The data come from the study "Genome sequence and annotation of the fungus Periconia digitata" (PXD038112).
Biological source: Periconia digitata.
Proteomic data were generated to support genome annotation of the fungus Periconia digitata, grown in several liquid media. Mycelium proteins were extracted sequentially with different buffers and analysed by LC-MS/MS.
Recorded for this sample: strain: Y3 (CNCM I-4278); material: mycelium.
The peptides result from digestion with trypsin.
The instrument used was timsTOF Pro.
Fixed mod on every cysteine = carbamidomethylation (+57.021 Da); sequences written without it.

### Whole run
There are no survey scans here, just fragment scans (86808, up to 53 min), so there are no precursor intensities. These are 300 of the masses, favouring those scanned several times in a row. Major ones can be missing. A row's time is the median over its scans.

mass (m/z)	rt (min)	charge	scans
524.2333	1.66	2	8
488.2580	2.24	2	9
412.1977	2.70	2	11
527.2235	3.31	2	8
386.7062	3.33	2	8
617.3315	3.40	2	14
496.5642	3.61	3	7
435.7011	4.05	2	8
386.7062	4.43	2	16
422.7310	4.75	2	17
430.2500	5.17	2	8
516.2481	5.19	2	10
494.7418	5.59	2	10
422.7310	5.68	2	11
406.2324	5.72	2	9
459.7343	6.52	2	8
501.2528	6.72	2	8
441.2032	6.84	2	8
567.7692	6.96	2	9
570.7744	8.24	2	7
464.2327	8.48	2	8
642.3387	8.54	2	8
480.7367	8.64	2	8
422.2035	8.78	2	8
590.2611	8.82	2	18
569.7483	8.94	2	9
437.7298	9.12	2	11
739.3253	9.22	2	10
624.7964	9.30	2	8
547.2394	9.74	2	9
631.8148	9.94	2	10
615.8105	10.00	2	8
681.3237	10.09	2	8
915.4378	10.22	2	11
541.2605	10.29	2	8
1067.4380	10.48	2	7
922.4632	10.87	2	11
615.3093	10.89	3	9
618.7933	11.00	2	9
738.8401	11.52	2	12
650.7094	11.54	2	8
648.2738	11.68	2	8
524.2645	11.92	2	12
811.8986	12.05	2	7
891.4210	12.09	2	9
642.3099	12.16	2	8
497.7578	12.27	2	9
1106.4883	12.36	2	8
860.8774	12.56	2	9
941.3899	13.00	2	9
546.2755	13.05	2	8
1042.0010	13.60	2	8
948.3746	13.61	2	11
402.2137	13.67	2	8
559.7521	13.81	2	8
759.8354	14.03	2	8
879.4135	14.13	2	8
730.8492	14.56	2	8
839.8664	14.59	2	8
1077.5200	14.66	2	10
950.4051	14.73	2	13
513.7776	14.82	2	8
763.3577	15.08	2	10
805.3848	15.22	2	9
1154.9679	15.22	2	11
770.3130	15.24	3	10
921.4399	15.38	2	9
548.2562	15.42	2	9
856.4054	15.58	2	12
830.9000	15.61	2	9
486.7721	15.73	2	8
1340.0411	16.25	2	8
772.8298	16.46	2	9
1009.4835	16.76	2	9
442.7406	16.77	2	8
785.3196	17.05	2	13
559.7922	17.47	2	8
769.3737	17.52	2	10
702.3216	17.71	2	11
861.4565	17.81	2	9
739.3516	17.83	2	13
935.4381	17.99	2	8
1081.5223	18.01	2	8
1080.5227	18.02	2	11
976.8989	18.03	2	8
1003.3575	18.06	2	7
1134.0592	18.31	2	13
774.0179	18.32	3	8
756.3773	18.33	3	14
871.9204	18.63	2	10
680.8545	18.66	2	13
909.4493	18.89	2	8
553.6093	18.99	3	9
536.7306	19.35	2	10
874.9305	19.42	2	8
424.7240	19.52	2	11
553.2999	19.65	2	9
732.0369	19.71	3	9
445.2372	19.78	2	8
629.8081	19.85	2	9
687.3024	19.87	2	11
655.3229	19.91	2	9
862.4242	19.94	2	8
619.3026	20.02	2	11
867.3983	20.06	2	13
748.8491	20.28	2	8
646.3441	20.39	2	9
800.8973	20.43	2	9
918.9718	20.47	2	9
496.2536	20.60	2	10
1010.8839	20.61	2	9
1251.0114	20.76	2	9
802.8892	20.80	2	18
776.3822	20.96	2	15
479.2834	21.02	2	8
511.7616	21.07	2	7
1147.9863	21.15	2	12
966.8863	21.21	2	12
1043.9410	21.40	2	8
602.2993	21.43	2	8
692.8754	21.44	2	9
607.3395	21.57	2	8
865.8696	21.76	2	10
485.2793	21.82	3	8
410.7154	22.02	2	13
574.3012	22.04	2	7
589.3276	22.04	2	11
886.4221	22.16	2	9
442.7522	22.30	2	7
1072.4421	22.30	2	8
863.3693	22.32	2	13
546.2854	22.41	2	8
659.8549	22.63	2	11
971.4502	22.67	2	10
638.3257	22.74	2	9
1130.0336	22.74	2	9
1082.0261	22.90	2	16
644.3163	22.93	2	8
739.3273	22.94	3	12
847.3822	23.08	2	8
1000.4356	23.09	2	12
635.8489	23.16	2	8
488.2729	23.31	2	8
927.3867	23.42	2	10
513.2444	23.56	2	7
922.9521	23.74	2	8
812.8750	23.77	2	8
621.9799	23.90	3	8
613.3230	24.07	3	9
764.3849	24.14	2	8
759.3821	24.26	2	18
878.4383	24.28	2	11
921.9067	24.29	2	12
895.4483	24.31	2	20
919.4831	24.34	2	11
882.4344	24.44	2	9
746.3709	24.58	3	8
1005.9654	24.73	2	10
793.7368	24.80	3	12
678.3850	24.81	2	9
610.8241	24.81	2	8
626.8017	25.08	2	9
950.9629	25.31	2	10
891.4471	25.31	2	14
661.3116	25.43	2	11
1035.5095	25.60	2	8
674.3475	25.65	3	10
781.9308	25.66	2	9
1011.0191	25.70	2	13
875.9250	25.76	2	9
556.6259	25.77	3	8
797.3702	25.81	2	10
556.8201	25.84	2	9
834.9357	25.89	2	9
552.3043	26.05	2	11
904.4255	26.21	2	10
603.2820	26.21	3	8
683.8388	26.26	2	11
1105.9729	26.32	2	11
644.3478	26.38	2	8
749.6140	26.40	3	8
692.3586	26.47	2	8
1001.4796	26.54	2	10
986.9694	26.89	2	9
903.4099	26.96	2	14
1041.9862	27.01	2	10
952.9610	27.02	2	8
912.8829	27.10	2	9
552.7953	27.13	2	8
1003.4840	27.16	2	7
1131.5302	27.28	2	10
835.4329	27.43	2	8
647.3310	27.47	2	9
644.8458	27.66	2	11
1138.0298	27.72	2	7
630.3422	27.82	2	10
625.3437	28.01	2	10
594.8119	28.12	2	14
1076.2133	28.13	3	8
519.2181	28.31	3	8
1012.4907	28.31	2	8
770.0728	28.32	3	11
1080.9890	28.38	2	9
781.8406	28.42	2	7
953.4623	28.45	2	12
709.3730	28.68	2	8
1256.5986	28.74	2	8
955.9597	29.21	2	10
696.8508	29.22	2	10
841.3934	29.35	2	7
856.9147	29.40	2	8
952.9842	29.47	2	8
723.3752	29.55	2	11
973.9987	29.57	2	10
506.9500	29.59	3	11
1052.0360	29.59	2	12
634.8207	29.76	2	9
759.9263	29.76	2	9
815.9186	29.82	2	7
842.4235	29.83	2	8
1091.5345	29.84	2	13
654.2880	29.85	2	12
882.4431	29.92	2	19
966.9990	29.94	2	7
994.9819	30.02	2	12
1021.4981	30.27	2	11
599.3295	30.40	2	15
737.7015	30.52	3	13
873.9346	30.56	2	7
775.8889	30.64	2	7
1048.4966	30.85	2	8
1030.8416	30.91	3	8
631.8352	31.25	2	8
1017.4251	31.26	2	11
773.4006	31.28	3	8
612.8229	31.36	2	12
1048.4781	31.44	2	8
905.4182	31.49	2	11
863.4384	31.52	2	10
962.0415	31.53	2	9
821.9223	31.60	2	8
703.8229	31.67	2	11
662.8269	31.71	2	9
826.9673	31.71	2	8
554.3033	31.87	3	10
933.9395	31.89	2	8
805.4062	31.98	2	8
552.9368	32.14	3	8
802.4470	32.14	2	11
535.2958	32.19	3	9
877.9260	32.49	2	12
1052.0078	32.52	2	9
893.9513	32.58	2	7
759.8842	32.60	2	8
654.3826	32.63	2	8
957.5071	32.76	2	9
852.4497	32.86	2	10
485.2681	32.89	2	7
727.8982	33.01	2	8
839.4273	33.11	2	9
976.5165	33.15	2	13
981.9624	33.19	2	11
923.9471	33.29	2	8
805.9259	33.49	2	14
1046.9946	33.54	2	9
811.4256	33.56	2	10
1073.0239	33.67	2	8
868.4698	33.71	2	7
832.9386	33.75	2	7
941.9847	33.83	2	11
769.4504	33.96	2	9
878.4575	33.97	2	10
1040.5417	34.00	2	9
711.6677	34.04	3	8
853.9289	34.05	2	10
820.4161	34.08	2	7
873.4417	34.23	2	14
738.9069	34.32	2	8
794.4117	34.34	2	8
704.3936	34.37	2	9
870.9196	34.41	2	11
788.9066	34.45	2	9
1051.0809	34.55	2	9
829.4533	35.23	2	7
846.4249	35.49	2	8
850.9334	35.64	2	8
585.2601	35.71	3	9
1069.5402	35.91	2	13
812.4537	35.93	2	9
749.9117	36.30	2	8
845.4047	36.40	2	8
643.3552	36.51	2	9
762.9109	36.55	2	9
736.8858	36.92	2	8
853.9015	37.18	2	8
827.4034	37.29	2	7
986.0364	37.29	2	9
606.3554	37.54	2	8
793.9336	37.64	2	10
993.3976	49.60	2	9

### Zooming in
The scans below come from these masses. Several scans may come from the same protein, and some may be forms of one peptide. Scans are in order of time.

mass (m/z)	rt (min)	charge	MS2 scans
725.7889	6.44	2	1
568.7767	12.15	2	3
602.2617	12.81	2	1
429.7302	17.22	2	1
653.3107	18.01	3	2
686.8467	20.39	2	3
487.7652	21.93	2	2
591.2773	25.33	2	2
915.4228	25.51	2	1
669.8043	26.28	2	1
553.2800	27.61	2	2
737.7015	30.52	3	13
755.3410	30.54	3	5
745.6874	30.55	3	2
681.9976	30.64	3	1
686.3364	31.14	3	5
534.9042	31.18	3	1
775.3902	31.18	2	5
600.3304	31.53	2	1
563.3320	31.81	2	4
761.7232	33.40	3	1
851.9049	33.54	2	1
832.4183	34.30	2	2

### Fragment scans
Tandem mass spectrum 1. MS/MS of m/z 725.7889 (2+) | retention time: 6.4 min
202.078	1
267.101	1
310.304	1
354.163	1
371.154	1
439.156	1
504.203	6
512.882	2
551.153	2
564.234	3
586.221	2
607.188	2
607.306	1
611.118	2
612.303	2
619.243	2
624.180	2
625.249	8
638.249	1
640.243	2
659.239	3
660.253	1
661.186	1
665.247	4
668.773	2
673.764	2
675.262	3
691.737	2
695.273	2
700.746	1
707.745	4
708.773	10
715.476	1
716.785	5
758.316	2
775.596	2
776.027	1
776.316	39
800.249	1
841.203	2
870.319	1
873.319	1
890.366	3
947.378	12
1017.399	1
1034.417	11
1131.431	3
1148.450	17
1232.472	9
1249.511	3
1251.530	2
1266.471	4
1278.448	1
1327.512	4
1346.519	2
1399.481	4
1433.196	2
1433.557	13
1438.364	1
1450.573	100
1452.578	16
Candidate peptides:
* NSTNSGNPDEMER - very high, 99%
Protein: RNA-binding protein VTS1 (PDIGIT_LOCUS12148, A0A9W4UN38)
Labelled peaks: b2 = 202.078, b5 = 504.203, y4 = 564.234, y11²⁺ = 625.249, y12-NH3²⁺ = 660.253, y12²⁺ = 668.773, b7 = 675.262, prec-H2O²⁺ = 716.785, y6-H2O = 758.316, y6 = 776.316, b9-NH3 = 870.319, y7-NH3 = 873.319, y7 = 890.366, y8 = 947.378, y9-NH3 = 1017.399, y9 = 1034.417, y10-NH3 = 1131.431, y10 = 1148.450, y11-NH3 = 1232.472, y11 = 1249.511, prec = 1450.573

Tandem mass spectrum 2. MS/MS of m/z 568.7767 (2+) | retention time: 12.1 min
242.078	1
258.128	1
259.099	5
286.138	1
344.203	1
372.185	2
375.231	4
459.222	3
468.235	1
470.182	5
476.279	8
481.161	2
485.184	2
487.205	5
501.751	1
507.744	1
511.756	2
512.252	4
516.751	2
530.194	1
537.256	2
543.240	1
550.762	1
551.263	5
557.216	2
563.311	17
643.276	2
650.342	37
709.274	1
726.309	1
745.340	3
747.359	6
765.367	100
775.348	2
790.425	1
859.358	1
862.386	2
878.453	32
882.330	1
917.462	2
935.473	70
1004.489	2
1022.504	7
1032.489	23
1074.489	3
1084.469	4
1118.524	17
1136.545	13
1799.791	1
Candidate peptides:
* NSGLDSSTISR - very high, 99%
Protein: RNA-binding protein VTS1 (PDIGIT_LOCUS12148, A0A9W4UN38)
Labelled peaks: b3-NH3 = 242.078, b3 = 259.099, int(GLD) = 286.138, b4 = 372.185, y3 = 375.231, y9²⁺ = 468.235, b5-NH3 = 470.182, y4 = 476.279, y10²⁺ = 511.756, b6-NH3 = 557.216, y5 = 563.311, y6 = 650.342, y7-H2O = 747.359, y7 = 765.367, y8 = 878.453, y9-H2O = 917.462, y9 = 935.473, y10-H2O = 1004.489, y10 = 1022.504, prec = 1136.545

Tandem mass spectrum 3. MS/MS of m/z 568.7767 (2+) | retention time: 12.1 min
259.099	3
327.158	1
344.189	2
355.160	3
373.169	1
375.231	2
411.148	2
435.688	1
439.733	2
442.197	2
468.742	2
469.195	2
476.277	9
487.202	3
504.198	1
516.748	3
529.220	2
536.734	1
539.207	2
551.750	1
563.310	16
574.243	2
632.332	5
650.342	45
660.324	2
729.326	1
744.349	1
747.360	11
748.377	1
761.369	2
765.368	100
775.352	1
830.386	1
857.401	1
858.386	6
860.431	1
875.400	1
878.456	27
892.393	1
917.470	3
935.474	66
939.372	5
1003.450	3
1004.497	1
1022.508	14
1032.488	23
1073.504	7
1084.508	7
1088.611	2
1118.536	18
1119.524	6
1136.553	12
The same precursor as scan 2 and at about the same time. The peaks in common include that scan's y3, y4, y5, y6, y7, y8, y9 and y10.
Candidate peptides:
* NSGLDSSTISR - very high, 99%
Protein: RNA-binding protein VTS1 (PDIGIT_LOCUS12148, A0A9W4UN38)
Labelled peaks: b3 = 259.099, b4-NH3 = 355.160, int(SGLD) = 373.169, y3 = 375.231, y8²⁺ = 439.733, b5-H2O = 469.195, y4 = 476.277, b5 = 487.202, y5 = 563.310, b6 = 574.243, y6-H2O = 632.332, y6 = 650.342, y7-H2O = 747.360, y7 = 765.368, b9-H2O = 857.401, b9-NH3 = 858.386, y8-H2O = 860.431, b9 = 875.400, y8 = 878.456, y9-H2O = 917.470, y9 = 935.474, y10-H2O = 1004.497, y10 = 1022.508, prec = 1136.553

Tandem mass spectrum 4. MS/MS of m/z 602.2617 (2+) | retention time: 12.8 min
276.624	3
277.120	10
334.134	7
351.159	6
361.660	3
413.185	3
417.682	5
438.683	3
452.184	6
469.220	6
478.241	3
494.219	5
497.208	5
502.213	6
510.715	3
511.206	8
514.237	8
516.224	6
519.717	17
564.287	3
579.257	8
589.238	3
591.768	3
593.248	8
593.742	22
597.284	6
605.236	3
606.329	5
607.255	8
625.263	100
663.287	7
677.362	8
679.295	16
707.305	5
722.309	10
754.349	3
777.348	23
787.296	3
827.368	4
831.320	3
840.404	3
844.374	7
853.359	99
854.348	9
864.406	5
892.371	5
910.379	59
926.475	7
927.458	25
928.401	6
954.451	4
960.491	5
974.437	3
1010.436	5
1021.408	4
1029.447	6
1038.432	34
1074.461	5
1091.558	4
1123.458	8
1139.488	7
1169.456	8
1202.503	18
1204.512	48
Candidate peptides:
* SSGQHQPMGQF - very high, 99%
Protein: RNA-binding protein VTS1 (PDIGIT_LOCUS12148, A0A9W4UN38)
Labelled peaks: y2-NH3 = 277.120, y3-NH3 = 334.134, y3 = 351.159, b7²⁺ = 361.660, b5 = 497.208, b10-H2O²⁺ = 510.715, b10-NH3²⁺ = 511.206, b10²⁺ = 519.717, y5 = 579.257, prec-H2O²⁺ = 593.248, prec-NH3²⁺ = 593.742, b6-H2O = 607.255, b6 = 625.263, y6 = 707.305, b7 = 722.309, y7 = 844.374, b8 = 853.359, b9-H2O = 892.371, b9 = 910.379, a10 = 1010.436, b10-NH3 = 1021.408, y9 = 1029.447, b10 = 1038.432

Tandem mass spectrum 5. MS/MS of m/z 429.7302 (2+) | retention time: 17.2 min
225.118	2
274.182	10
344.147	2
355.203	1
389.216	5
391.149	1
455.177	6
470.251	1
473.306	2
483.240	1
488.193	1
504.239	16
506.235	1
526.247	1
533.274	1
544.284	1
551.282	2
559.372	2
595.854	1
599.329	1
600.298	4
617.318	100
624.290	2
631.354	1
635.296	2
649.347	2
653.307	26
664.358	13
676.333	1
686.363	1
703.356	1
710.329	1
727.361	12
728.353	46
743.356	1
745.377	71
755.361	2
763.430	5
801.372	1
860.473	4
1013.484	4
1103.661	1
Candidate peptides:
* IQLDDVR - high, 95%
Protein: RNA-binding protein VTS1 (PDIGIT_LOCUS12148, A0A9W4UN38)
Labelled peaks: b2-NH3 = 225.118, y2 = 274.182, y3 = 389.216, b4 = 470.251, y4 = 504.239, y5-NH3 = 600.298, y5 = 617.318, y6-H2O = 727.361, y6-NH3 = 728.353, y6 = 745.377

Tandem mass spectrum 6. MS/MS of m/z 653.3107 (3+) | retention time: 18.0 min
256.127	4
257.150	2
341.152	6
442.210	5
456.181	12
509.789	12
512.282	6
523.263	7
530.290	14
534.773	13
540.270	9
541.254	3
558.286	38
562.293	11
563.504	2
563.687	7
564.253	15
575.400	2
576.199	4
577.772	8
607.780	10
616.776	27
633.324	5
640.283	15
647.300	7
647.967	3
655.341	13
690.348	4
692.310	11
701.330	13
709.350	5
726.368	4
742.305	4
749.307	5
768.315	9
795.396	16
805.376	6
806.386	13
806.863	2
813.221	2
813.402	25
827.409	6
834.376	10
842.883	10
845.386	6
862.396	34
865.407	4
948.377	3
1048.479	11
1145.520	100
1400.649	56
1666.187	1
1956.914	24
Candidate peptides:
* KDNTVPASPWGDGAQSATR - very high, 99%
Protein: RNA-binding protein VTS1 (PDIGIT_LOCUS12148, A0A9W4UN38)
Labelled peaks: int(PAS) = 256.127, b3-NH3 = 341.152, a5 = 530.290, b5-H2O = 540.270, b5-NH3 = 541.254, b5 = 558.286, y5 = 562.293, y11-H2O²⁺ = 564.253, y12-H2O²⁺ = 607.780, y12²⁺ = 616.776, y6 = 633.324, prec-H2O³⁺ = 647.300, b6 = 655.341, y7 = 690.348, y14-NH3²⁺ = 692.310, b7-NH3 = 709.350, b7 = 726.368, b8-H2O = 795.396, y8 = 805.376, b16²⁺ = 806.386, b8 = 813.402, y9-NH3 = 845.386, y9 = 862.396, y10 = 1048.479, y11 = 1145.520, y14 = 1400.649

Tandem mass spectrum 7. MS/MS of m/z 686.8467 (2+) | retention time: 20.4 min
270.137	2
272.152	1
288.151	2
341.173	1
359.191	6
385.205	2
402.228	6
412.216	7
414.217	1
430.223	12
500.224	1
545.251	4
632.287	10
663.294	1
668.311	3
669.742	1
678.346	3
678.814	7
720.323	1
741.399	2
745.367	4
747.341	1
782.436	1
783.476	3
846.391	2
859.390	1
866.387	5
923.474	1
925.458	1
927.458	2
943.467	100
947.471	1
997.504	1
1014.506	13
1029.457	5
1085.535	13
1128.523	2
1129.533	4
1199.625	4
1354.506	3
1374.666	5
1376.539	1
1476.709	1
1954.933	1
Candidate peptides:
* SSLAAPTISGPDEK - high, 90%
Protein: RNA-binding protein VTS1 (PDIGIT_LOCUS12148, A0A9W4UN38)
Labelled peaks: b3 = 288.151, b4-H2O = 341.173, b4 = 359.191, b5-H2O = 412.216, b5 = 430.223, y5 = 545.251, y6 = 632.287, prec-NH3²⁺ = 678.346, b8 = 741.399, y7 = 745.367, y9-H2O = 925.458, y9 = 943.467, y10 = 1014.506, y11 = 1085.535

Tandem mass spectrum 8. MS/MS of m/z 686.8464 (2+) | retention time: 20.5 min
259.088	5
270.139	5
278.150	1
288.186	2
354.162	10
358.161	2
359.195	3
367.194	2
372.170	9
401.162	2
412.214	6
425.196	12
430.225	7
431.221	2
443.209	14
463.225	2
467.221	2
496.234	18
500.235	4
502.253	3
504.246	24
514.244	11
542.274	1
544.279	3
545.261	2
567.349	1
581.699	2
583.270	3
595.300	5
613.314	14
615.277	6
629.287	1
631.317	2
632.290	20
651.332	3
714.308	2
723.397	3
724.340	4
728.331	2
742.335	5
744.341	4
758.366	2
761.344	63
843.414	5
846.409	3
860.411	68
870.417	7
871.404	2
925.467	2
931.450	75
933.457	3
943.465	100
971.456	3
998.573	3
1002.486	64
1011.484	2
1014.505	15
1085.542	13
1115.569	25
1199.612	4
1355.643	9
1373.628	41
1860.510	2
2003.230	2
The same precursor as scan 7 and at about the same time. Shared peaks include scan 7's b4, b5, y5, y6, y9, y10 and y11.
Candidate peptides:
* SSLAAPTISGPDEK - high, 90%
Protein: RNA-binding protein VTS1 (PDIGIT_LOCUS12148, A0A9W4UN38)
Labelled peaks: b3-H2O = 270.139, b4 = 359.195, b5-H2O = 412.214, b5 = 430.225, y9-H2O²⁺ = 463.225, y5 = 545.261, y6 = 632.290, b8-H2O = 723.397, y7-NH3 = 728.331, y8 = 846.409, y9-H2O = 925.467, y9 = 943.465, y10 = 1014.505, y11 = 1085.542
Likely co-fragmented peptide: EEIAAVEQPEMK, 2+, precursor 687.33. Ions: y2 = 278.150, b4 = 443.209, y4 = 504.246, b6 = 613.314, y6 = 761.344, y7 = 860.411, b8 = 870.417, y8 = 931.450, y9 = 1002.486, y10 = 1115.569

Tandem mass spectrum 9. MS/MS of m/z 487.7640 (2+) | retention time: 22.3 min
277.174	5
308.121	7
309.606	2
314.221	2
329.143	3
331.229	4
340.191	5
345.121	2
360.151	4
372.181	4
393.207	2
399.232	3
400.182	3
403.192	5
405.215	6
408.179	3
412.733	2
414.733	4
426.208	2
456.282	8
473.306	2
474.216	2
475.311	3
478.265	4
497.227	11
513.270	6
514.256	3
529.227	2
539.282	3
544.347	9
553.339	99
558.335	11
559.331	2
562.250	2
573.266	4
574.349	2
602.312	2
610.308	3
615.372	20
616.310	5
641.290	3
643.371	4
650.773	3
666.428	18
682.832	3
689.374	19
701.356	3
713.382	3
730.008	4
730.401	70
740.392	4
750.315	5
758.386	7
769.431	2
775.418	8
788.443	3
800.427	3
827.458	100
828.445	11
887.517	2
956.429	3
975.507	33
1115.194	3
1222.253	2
Candidate peptides:
* FPDAAAAIAK - very high, 99%
Protein: RNA-binding protein VTS1 (PDIGIT_LOCUS12148, A0A9W4UN38)
Labelled peaks: int(DAAA) = 329.143, y3 = 331.229, b3 = 360.151, y5-NH3 = 456.282, y5 = 473.306, y6 = 544.347, b6 = 573.266, y7 = 615.372, y8-NH3 = 713.382, y8 = 730.401, y9 = 827.458

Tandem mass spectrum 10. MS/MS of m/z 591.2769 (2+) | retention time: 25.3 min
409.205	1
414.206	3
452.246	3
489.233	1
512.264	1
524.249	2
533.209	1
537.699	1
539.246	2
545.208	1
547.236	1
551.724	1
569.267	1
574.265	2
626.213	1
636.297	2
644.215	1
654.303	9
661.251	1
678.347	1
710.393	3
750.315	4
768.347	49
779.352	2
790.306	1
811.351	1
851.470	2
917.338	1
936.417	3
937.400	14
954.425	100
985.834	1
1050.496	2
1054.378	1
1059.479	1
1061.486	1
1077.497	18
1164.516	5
Candidate peptides:
* NIWNSDGTFK - high, 90%
Protein: Rhodanese domain-containing protein (PDIGIT_LOCUS15690, A0A9W4XT02)
Labelled peaks: b3 = 414.206, y4 = 452.246, y6-H2O = 636.297, y6 = 654.303, y7 = 768.347, y8-H2O = 936.417, y8-NH3 = 937.400, y8 = 954.425, y9-NH3 = 1050.496

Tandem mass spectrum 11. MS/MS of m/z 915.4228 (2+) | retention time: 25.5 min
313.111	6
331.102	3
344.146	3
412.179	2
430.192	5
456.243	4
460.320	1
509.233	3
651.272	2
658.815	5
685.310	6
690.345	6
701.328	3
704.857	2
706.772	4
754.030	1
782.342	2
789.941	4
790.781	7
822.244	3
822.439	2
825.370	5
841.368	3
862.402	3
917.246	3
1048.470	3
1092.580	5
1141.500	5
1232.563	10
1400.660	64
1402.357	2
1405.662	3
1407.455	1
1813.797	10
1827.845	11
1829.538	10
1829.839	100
Against scan 6, this peptide measures about 128.08 Da lighter. Recurring here: scan 6's y7, y9, y10 and y14. Shifted by that mass: that scan's b8 to 685.310 (b7 here).
Candidate peptides:
* DNTVPASPWGDGAQSATR - high, 90%
Protein: RNA-binding protein VTS1 (PDIGIT_LOCUS12148, A0A9W4UN38)
Labelled peaks: b3-H2O = 313.111, b4-H2O = 412.179, b4 = 430.192, b5-H2O = 509.233, b7 = 685.310, y7 = 690.345, y9 = 862.402, y10 = 1048.470, y12 = 1232.563, y14 = 1400.660, prec = 1829.839

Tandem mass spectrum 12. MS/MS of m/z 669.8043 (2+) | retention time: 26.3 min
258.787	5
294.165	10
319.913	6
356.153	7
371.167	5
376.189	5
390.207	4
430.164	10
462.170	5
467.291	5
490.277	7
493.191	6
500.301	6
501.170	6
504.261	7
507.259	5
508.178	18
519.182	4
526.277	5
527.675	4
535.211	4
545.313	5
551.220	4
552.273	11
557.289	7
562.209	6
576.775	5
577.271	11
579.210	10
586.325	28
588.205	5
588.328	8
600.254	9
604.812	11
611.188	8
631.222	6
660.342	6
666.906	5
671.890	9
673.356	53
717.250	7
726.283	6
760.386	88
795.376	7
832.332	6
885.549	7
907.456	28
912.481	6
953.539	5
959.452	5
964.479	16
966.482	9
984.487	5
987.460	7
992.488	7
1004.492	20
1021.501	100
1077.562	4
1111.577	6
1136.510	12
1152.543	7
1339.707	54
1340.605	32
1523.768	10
Candidate peptides:
* ADMGGFSSPLSNR - very high, 99%
Protein: RNA-binding protein VTS1 (PDIGIT_LOCUS12148, A0A9W4UN38)
Labelled peaks: y3 = 376.189, a6 = 551.220, y11²⁺ = 576.775, b6 = 579.210, y5 = 586.325, y6 = 673.356, y7 = 760.386, b9-H2O = 832.332, y8 = 907.456, y9 = 964.479, y10 = 1021.501, y11 = 1152.543

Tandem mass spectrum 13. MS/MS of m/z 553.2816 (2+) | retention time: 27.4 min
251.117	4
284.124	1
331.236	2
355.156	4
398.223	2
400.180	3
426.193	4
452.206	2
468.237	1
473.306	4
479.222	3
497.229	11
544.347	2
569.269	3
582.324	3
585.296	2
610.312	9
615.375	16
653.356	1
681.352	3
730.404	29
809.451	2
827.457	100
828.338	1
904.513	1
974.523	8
Relative to scan 9, the neutral mass is about 131.04 Da heavier. Shared peaks include that scan's y3, y5, y6, y7, y8 and y9.
Candidate peptides:
* MFPDAAAAIAK - very high, 99%
Protein: RNA-binding protein VTS1 (PDIGIT_LOCUS12148, A0A9W4UN38)
Labelled peaks: a2 = 251.117, int(PDA) = 284.124, y3 = 331.236, int(PDAA) = 355.156, int(PDAAA) = 426.193, y5 = 473.306, int(PDAAAA) = 497.229, y6 = 544.347, y7 = 615.375, y8 = 730.404, y9-H2O = 809.451, y9 = 827.457, y10 = 974.523

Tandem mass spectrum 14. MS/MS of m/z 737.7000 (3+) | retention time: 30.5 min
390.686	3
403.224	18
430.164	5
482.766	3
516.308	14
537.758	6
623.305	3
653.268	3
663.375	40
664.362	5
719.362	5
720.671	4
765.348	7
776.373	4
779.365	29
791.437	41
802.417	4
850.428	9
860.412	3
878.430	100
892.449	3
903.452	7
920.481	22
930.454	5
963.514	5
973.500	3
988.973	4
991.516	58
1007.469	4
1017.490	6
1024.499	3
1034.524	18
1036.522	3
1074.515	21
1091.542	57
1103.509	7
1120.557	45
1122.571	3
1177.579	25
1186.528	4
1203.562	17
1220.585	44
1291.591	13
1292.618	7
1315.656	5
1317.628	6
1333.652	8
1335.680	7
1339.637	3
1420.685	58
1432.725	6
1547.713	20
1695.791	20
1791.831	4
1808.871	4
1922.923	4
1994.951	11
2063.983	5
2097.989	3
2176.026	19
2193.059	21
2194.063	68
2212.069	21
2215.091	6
Candidate peptides:
* LGEHNIDVLEGNEQFINAAK - very high, 99%
Protein: Trypsin (P00761, Sus scrofa), a common contaminant
Labelled peaks: y4 = 403.224, y5 = 516.308, y10-NH3²⁺ = 537.758, y6 = 663.375, b7 = 779.365, y7 = 791.437, b8-H2O = 860.412, b8 = 878.430, y8-NH3 = 903.452, y8 = 920.481, a9 = 963.514, b9-H2O = 973.500, b18-NH3²⁺ = 988.973, b9 = 991.516, y9-NH3 = 1017.490, b19-NH3²⁺ = 1024.499, y9 = 1034.524, y10-NH3 = 1074.515, y10 = 1091.542, b10 = 1120.557, b11 = 1177.579, y11-NH3 = 1203.562, y11 = 1220.585, y12-H2O = 1315.656, y12 = 1333.652, y13 = 1432.725, b15 = 1695.791, b16-NH3 = 1791.831, b16 = 1808.871, b17 = 1922.923, y19 = 2097.989

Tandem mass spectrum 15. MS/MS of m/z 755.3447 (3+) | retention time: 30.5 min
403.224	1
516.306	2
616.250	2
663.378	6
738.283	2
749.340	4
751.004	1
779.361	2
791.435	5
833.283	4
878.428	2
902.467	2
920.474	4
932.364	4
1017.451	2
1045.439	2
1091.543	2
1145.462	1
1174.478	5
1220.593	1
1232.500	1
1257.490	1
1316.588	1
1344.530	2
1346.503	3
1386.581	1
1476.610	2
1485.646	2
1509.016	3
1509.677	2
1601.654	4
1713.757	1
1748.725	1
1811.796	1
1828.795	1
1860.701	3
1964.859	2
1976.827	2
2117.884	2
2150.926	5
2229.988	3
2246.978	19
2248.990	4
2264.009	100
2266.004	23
Compared with scan 14, this peptide measures about 52.93 Da heavier. Shared peaks include that scan's b7, b8, y4, y5, y6, y7, y8 and y10. Shifted by that mass: scan 14's b15 to 1748.725, y12 to 1386.581, y13 to 1485.646, y19 to 2150.926.
Candidate peptides:
* LGEHNIDVLEGNEQFINAAK, carrying an iron(III) ion in place of three protons (+52.911 Da) at an undetermined site - high, 90%
Protein: Trypsin (P00761, Sus scrofa), a common contaminant
Labelled peaks: y4 = 403.224, y5 = 516.306, y6 = 663.378, prec-H2O³⁺ = 749.340, b7 = 779.361, y7 = 791.435, b8 = 878.428, y8-H2O = 902.467, y8 = 920.474, y10 = 1091.543, b12 = 1344.530, y12 = 1386.581, y13 = 1485.646, b14 = 1601.654, y15 = 1713.757, b15 = 1748.725, y17 = 1964.859, b19 = 2117.884, y19 = 2150.926, prec = 2264.009

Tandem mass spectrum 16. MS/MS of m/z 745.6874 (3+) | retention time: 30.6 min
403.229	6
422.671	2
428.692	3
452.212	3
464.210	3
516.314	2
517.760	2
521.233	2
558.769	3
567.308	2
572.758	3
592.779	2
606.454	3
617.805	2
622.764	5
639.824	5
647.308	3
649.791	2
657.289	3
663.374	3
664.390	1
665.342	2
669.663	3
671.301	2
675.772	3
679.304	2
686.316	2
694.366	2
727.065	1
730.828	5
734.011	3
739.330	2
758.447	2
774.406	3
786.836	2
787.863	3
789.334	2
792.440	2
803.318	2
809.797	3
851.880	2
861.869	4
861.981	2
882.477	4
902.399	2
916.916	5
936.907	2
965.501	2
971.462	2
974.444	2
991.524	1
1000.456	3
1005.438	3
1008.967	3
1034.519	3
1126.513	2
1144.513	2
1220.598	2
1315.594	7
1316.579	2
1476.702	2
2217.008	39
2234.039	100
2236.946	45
Candidate peptides:
* LGEHNIDVLEGNEQFINAAK, carrying an aluminium ion in place of three protons (+23.958 Da) at an undetermined site - low, 40%
Protein: Trypsin (P00761, Sus scrofa), a common contaminant, if the peptide is right
Labelled peaks: y4 = 403.229, y5 = 516.314, y9²⁺ = 517.760, b10²⁺ = 572.758, b12-NH3²⁺ = 649.791, y6 = 663.374, y7-NH3 = 774.406, b14²⁺ = 786.836, b7 = 803.318, b15-NH3²⁺ = 851.880, b8 = 902.399, b16²⁺ = 916.916, b18-H2O²⁺ = 1000.456, y9 = 1034.519, b10-H2O = 1126.513, b10 = 1144.513, y11 = 1220.598, b12 = 1315.594

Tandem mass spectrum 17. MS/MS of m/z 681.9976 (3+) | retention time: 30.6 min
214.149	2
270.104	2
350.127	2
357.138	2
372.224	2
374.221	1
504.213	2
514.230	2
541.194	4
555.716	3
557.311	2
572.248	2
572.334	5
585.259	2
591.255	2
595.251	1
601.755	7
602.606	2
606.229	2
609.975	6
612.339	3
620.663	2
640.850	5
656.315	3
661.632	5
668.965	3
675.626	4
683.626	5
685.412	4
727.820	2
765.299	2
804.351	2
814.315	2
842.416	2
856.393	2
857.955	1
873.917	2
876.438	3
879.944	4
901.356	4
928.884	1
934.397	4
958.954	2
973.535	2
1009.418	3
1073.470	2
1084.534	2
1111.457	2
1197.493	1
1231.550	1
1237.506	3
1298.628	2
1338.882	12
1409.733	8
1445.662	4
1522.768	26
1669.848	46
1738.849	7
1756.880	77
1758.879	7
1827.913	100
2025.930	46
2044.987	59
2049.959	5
Candidate peptides:
* DTASFDQGHIESALSLPQK - high, 90%
Protein: Rhodanese domain-containing protein (PDIGIT_LOCUS15690, A0A9W4XT02)
Labelled peaks: b3-H2O = 270.104, b4-H2O = 357.138, y3 = 372.224, b5-H2O = 504.213, y5 = 572.334, y17³⁺ = 609.975, y6 = 685.412, b14-H2O²⁺ = 727.820, b7 = 765.299, y14 = 1522.768, y15 = 1669.848, y16-H2O = 1738.849, y16 = 1756.880, y17 = 1827.913

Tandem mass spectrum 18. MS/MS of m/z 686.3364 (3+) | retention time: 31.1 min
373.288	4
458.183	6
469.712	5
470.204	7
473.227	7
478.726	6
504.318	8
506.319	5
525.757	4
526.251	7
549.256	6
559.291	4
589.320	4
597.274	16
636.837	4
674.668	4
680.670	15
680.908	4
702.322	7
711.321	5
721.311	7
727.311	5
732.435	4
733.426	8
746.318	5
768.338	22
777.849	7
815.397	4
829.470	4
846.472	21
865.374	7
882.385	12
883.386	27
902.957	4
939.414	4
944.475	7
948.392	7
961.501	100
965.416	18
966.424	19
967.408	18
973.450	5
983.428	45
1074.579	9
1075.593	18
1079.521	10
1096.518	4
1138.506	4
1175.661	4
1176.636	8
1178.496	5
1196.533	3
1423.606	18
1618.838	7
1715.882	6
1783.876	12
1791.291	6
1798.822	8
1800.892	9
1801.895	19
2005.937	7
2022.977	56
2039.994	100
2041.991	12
Candidate peptides:
* THPNFNGNTLDNDIMLIK - very high, 99%
Protein: Trypsin (P00761, Sus scrofa), a common contaminant
Labelled peaks: y3 = 373.288, y4 = 504.318, b5 = 597.274, y11-NH3²⁺ = 636.837, prec-NH3³⁺ = 680.670, b6 = 711.321, y6 = 732.435, b7 = 768.338, y7 = 846.472, b8-NH3 = 865.374, b8 = 882.385, y8-NH3 = 944.475, y8 = 961.501, b9-H2O = 965.416, b9-NH3 = 966.424, b9 = 983.428, y9 = 1074.579, b10 = 1096.518, b13-NH3 = 1423.606, y16-H2O = 1800.892, y16-NH3 = 1801.895

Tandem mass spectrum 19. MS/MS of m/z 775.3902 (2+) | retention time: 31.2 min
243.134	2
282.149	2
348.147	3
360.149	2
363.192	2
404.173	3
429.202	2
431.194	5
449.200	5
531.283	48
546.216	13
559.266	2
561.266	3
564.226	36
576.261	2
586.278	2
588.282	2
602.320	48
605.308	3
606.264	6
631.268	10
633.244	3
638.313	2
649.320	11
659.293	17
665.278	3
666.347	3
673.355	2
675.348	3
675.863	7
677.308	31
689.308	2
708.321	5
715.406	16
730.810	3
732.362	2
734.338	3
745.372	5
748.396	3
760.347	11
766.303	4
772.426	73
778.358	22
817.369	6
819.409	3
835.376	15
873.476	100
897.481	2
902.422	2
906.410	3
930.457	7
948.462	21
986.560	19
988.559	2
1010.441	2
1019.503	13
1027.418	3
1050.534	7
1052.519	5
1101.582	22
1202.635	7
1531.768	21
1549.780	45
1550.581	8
Candidate peptides:
* AEFTDITGLAPASTR - very high, 99%
Protein: RNA-binding protein VTS1 (PDIGIT_LOCUS12148, A0A9W4UN38)
Labelled peaks: b3 = 348.147, y3 = 363.192, b4-H2O = 431.194, b4 = 449.200, y5 = 531.283, b5-H2O = 546.216, b5 = 564.226, y6 = 602.320, b6-H2O = 659.293, y13-H2O²⁺ = 666.347, y13²⁺ = 675.348, b6 = 677.308, y7 = 715.406, b7-H2O = 760.347, y8 = 772.426, b7 = 778.358, b8-H2O = 817.369, b8 = 835.376, y9 = 873.476, b9-H2O = 930.457, b9 = 948.462, y10 = 986.560, b10 = 1019.503, y11 = 1101.582, y12 = 1202.635, prec = 1549.780

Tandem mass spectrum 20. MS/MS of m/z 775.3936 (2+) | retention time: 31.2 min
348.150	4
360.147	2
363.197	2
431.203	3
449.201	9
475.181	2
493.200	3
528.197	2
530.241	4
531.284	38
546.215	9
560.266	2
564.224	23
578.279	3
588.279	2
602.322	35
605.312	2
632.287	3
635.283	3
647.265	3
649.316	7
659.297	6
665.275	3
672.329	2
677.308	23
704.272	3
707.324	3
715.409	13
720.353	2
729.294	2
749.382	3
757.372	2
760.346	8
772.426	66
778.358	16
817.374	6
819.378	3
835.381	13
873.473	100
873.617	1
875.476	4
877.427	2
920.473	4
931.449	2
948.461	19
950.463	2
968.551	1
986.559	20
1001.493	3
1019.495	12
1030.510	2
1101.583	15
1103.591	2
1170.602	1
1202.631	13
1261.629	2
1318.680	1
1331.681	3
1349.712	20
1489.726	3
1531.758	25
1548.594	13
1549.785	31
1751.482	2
The same precursor as scan 19 and at about the same time. The peaks in common include scan 19's y5, y6, y7, y8, y9, y10, y11 and y12.
Candidate peptides:
* AEFTDITGLAPASTR - very high, 99%
Protein: RNA-binding protein VTS1 (PDIGIT_LOCUS12148, A0A9W4UN38)
Labelled peaks: b3 = 348.150, y3 = 363.197, b4 = 449.201, y5 = 531.284, b5-H2O = 546.215, b5 = 564.224, y6 = 602.322, a6 = 649.316, b6-H2O = 659.297, b6 = 677.308, y7 = 715.409, b7-H2O = 760.346, y8 = 772.426, b7 = 778.358, b8-H2O = 817.374, b8 = 835.381, y9 = 873.473, a9 = 920.473, b9 = 948.461, y10-H2O = 968.551, y10 = 986.559, b10-H2O = 1001.493, b10 = 1019.495, y11 = 1101.583, y12 = 1202.631, y13-H2O = 1331.681, y13 = 1349.712, prec = 1549.785

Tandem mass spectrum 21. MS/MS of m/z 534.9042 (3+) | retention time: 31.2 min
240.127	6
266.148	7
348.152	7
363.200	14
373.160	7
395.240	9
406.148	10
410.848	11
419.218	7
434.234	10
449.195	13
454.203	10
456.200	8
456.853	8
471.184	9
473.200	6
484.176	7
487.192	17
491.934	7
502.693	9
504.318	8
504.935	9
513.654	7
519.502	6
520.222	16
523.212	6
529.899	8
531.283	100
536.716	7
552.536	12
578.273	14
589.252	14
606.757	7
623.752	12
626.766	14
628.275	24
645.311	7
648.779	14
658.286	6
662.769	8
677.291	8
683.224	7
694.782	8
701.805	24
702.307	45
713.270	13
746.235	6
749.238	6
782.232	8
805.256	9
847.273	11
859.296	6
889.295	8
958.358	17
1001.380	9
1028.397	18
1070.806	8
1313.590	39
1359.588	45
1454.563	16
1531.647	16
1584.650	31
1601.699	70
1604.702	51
Relative to scan 20, this peptide measures about 52.92 Da heavier. Recurring here: scan 20's b3, b4, y3 and y5. Shifted by that mass: scan 20's b9 to 1001.380.
Candidate peptides:
* AEFTDITGLAPASTR with an iron(III) ion in place of three protons (+52.911 Da) (unlocalised) - high, 90%
Protein: RNA-binding protein VTS1 (PDIGIT_LOCUS12148, A0A9W4UN38)
Labelled peaks: y5²⁺ = 266.148, b3 = 348.152, y3 = 363.200, y4 = 434.234, b4 = 449.195, y5 = 531.283, y12²⁺ = 628.275, y13²⁺ = 701.805, b9 = 1001.380, y14 = 1531.647

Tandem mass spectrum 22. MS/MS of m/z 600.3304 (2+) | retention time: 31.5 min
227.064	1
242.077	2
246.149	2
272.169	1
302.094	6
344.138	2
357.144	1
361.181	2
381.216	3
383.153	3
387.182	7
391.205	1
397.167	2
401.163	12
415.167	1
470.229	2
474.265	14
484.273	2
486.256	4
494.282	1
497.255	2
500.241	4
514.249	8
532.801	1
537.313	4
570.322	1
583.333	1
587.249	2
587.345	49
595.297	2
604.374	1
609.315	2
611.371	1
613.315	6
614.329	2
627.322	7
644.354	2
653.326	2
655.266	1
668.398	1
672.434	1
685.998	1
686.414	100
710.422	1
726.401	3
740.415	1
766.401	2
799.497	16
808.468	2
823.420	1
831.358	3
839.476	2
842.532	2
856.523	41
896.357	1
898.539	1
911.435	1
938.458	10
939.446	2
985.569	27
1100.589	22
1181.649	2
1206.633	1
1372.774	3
Candidate peptides:
* VDEGIVLLDAR - very high, 99%
Protein: Rhodanese domain-containing protein (PDIGIT_LOCUS15690, A0A9W4XT02)
Labelled peaks: int(DEG) = 302.094, b3 = 344.138, y3 = 361.181, b4-H2O = 383.153, b4 = 401.163, y4 = 474.265, y9-H2O²⁺ = 484.273, a5 = 486.256, b5 = 514.249, y5-NH3 = 570.322, y5 = 587.345, b6-H2O = 595.297, b6 = 613.315, y6-H2O = 668.398, y6 = 686.414, b7 = 726.401, y7 = 799.497, b8 = 839.476, y8 = 856.523, y9 = 985.569, y10 = 1100.589

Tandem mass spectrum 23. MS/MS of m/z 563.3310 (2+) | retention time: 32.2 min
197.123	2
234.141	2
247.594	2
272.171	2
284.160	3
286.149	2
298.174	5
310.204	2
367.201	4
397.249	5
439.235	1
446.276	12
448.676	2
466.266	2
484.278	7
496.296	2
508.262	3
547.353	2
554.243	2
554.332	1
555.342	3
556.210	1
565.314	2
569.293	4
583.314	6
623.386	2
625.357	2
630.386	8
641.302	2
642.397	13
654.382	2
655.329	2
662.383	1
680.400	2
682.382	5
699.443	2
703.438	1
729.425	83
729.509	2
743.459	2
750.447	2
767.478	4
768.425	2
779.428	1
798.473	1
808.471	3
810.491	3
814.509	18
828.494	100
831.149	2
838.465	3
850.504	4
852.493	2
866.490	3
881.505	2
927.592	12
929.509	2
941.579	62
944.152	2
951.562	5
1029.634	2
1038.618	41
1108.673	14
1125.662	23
Candidate peptides:
* SPIVSPVWLK - very high, 99%
Protein: Rhodanese domain-containing protein (PDIGIT_LOCUS15690, A0A9W4XT02)
Labelled peaks: int(VSP) = 284.160, b3 = 298.174, b4 = 397.249, y3 = 446.276, b5-H2O = 466.266, b5 = 484.278, prec-H2O²⁺ = 554.332, y5 = 642.397, b7-H2O = 662.383, b7 = 680.400, y6 = 729.425, y7-H2O = 810.491, y7 = 828.494, b8 = 866.490, y8 = 941.579, y9 = 1038.618, prec = 1125.662

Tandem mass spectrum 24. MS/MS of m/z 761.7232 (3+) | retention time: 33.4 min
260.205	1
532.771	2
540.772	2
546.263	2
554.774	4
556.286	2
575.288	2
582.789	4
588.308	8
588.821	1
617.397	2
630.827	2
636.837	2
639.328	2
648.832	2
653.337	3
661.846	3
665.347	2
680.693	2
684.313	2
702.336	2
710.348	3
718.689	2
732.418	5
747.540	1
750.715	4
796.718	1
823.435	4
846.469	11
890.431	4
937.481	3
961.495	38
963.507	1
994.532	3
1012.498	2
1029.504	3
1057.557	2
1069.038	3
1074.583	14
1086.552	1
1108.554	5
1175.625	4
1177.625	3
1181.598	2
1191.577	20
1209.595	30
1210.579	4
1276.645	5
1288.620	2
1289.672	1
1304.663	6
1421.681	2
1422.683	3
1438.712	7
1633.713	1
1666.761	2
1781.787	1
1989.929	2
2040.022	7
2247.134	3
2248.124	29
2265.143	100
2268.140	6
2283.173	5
Against scan 18, the neutral mass is about 226.16 Da heavier. The peaks in common include that scan's y6, y7, y8 and y9. Shifted by that mass: that scan's b5 to 823.435 (b7 here), b6 to 937.481 (b8 here), b8 to 1108.554 (b10 here), b9 to 1209.595 (b11 here).
Candidate peptides:
* IITHPNFNGNTLDNDIMLIK - very high, 99%
Protein: Trypsin (P00761, Sus scrofa), a common contaminant
Labelled peaks: b10-NH3²⁺ = 546.263, b10²⁺ = 554.774, y10²⁺ = 588.308, y5 = 617.397, y11-NH3²⁺ = 636.837, b12-NH3²⁺ = 653.337, b12²⁺ = 661.846, y12-NH3²⁺ = 665.347, b13-H2O²⁺ = 710.348, y6 = 732.418, b7 = 823.435, y7 = 846.469, b16²⁺ = 890.431, b8 = 937.481, y8 = 961.495, b18²⁺ = 1012.498, y9-NH3 = 1057.557, b19²⁺ = 1069.038, y9 = 1074.583, b10 = 1108.554, y10 = 1175.625, a11 = 1181.598, b11-H2O = 1191.577, b11 = 1209.595, y11 = 1289.672, b12-H2O = 1304.663, b15 = 1666.761, y18-NH3 = 2040.022, prec = 2283.173

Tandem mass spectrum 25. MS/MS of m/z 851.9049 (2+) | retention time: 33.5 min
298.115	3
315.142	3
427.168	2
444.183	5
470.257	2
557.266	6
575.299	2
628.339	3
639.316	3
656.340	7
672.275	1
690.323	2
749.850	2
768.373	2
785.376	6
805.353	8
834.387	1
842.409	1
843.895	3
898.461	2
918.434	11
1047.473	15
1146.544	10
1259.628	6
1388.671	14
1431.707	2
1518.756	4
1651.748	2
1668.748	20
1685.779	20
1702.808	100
Candidate peptides:
* WQELVELDDEGLEK - very high, 99%
Protein: RNA-binding protein VTS1 (PDIGIT_LOCUS12148, A0A9W4UN38)
Labelled peaks: b2-NH3 = 298.115, b2 = 315.142, b3 = 444.183, int(QELV) = 470.257, b4 = 557.266, y5 = 575.299, a5 = 628.339, b5-NH3 = 639.316, b5 = 656.340, y6 = 690.323, b6 = 785.376, y7 = 805.353, b7 = 898.461, y8 = 918.434, y9 = 1047.473, y10 = 1146.544, y11 = 1259.628, y12 = 1388.671, prec = 1702.808

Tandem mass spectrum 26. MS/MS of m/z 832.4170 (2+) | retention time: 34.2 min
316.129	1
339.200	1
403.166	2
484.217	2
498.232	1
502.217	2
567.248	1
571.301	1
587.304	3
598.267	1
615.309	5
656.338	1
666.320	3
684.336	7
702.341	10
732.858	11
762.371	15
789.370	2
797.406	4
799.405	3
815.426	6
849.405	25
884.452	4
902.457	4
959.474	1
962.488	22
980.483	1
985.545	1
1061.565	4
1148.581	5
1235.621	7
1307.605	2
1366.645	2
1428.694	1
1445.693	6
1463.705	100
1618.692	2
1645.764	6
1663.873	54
Candidate peptides:
* SLPMSSVLSPANFGEK - very high, 99%
Protein: RNA-binding protein VTS1 (PDIGIT_LOCUS12148, A0A9W4UN38)
Labelled peaks: int(PMS) = 316.129, b5-H2O = 498.232, int(PMSSVL) = 615.309, b7-H2O = 684.336, b7 = 702.341, y7 = 762.371, b8-H2O = 797.406, b8 = 815.426, y8 = 849.405, b9-H2O = 884.452, b9 = 902.457, y9 = 962.488, y10 = 1061.565, y11 = 1148.581, y12 = 1235.621, y13 = 1366.645, y14-H2O = 1445.693, y14 = 1463.705

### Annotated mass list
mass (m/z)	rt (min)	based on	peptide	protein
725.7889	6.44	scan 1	NSTNSGNPDEMER	RNA-binding protein VTS1 (A0A9W4UN38)
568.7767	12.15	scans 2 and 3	NSGLDSSTISR	RNA-binding protein VTS1 (A0A9W4UN38)
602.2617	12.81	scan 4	SSGQHQPMGQF	RNA-binding protein VTS1 (A0A9W4UN38)
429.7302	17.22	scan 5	IQLDDVR	RNA-binding protein VTS1 (A0A9W4UN38)
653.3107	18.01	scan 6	KDNTVPASPWGDGAQSATR	RNA-binding protein VTS1 (A0A9W4UN38)
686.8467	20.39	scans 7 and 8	SSLAAPTISGPDEK	RNA-binding protein VTS1 (A0A9W4UN38)
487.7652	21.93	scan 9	FPDAAAAIAK	RNA-binding protein VTS1 (A0A9W4UN38)
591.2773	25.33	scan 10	NIWNSDGTFK	Rhodanese domain-containing protein (A0A9W4XT02)
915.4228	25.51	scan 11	DNTVPASPWGDGAQSATR	RNA-binding protein VTS1 (A0A9W4UN38)
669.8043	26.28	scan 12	ADMGGFSSPLSNR	RNA-binding protein VTS1 (A0A9W4UN38)
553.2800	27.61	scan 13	MFPDAAAAIAK	RNA-binding protein VTS1 (A0A9W4UN38)
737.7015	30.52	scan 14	LGEHNIDVLEGNEQFINAAK	Trypsin (P00761) of Sus scrofa, a contaminant
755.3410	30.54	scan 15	LGEHNIDVLEGNEQFINAAK + an iron(III) ion in place of three protons (+52.911 Da) (site open)	Trypsin (P00761) of Sus scrofa, a contaminant
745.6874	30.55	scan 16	LGEHNIDVLEGNEQFINAAK with an aluminium ion in place of three protons (+23.958 Da) (unlocalised) (only a guess)	Trypsin (P00761) of Sus scrofa, a contaminant, if the peptide is right
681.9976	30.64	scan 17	DTASFDQGHIESALSLPQK	Rhodanese domain-containing protein (A0A9W4XT02)
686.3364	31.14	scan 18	THPNFNGNTLDNDIMLIK	Trypsin (P00761) of Sus scrofa, a contaminant
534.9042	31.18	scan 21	AEFTDITGLAPASTR, carrying an iron(III) ion in place of three protons (+52.911 Da) at an undetermined site	RNA-binding protein VTS1 (A0A9W4UN38)
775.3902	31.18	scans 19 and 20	AEFTDITGLAPASTR	RNA-binding protein VTS1 (A0A9W4UN38)
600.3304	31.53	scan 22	VDEGIVLLDAR	Rhodanese domain-containing protein (A0A9W4XT02)
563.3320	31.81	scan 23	SPIVSPVWLK	Rhodanese domain-containing protein (A0A9W4XT02)
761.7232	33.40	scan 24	IITHPNFNGNTLDNDIMLIK	Trypsin (P00761) of Sus scrofa, a contaminant
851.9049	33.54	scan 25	WQELVELDDEGLEK	RNA-binding protein VTS1 (A0A9W4UN38)
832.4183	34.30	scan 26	SLPMSSVLSPANFGEK	RNA-binding protein VTS1 (A0A9W4UN38)

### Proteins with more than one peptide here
- Scans 1, 2, 3, 4, 5, 6, 7, 8, 9, 11, 12, 13, 19, 20, 21, 25 and 26: 13 peptides of RNA-binding protein VTS1 (PDIGIT_LOCUS12148, A0A9W4UN38). These scans cover residues 36-48, 61-73, 149-164, 202-223, 226-240, 248-280, 283-293, 384-390 and 569-582 of its 611 residues.
- Scans 10, 17, 22 and 23: 4 peptides of Rhodanese domain-containing protein (PDIGIT_LOCUS15690, A0A9W4XT02). These scans cover residues 25-34 and 188-227 of its 297 residues.
- Scans 14, 15, 18 and 24: 3 peptides of Trypsin (P00761, Sus scrofa), a common contaminant. These scans cover residues 58-97 of its 231 residues. Scan 16 may belong here too.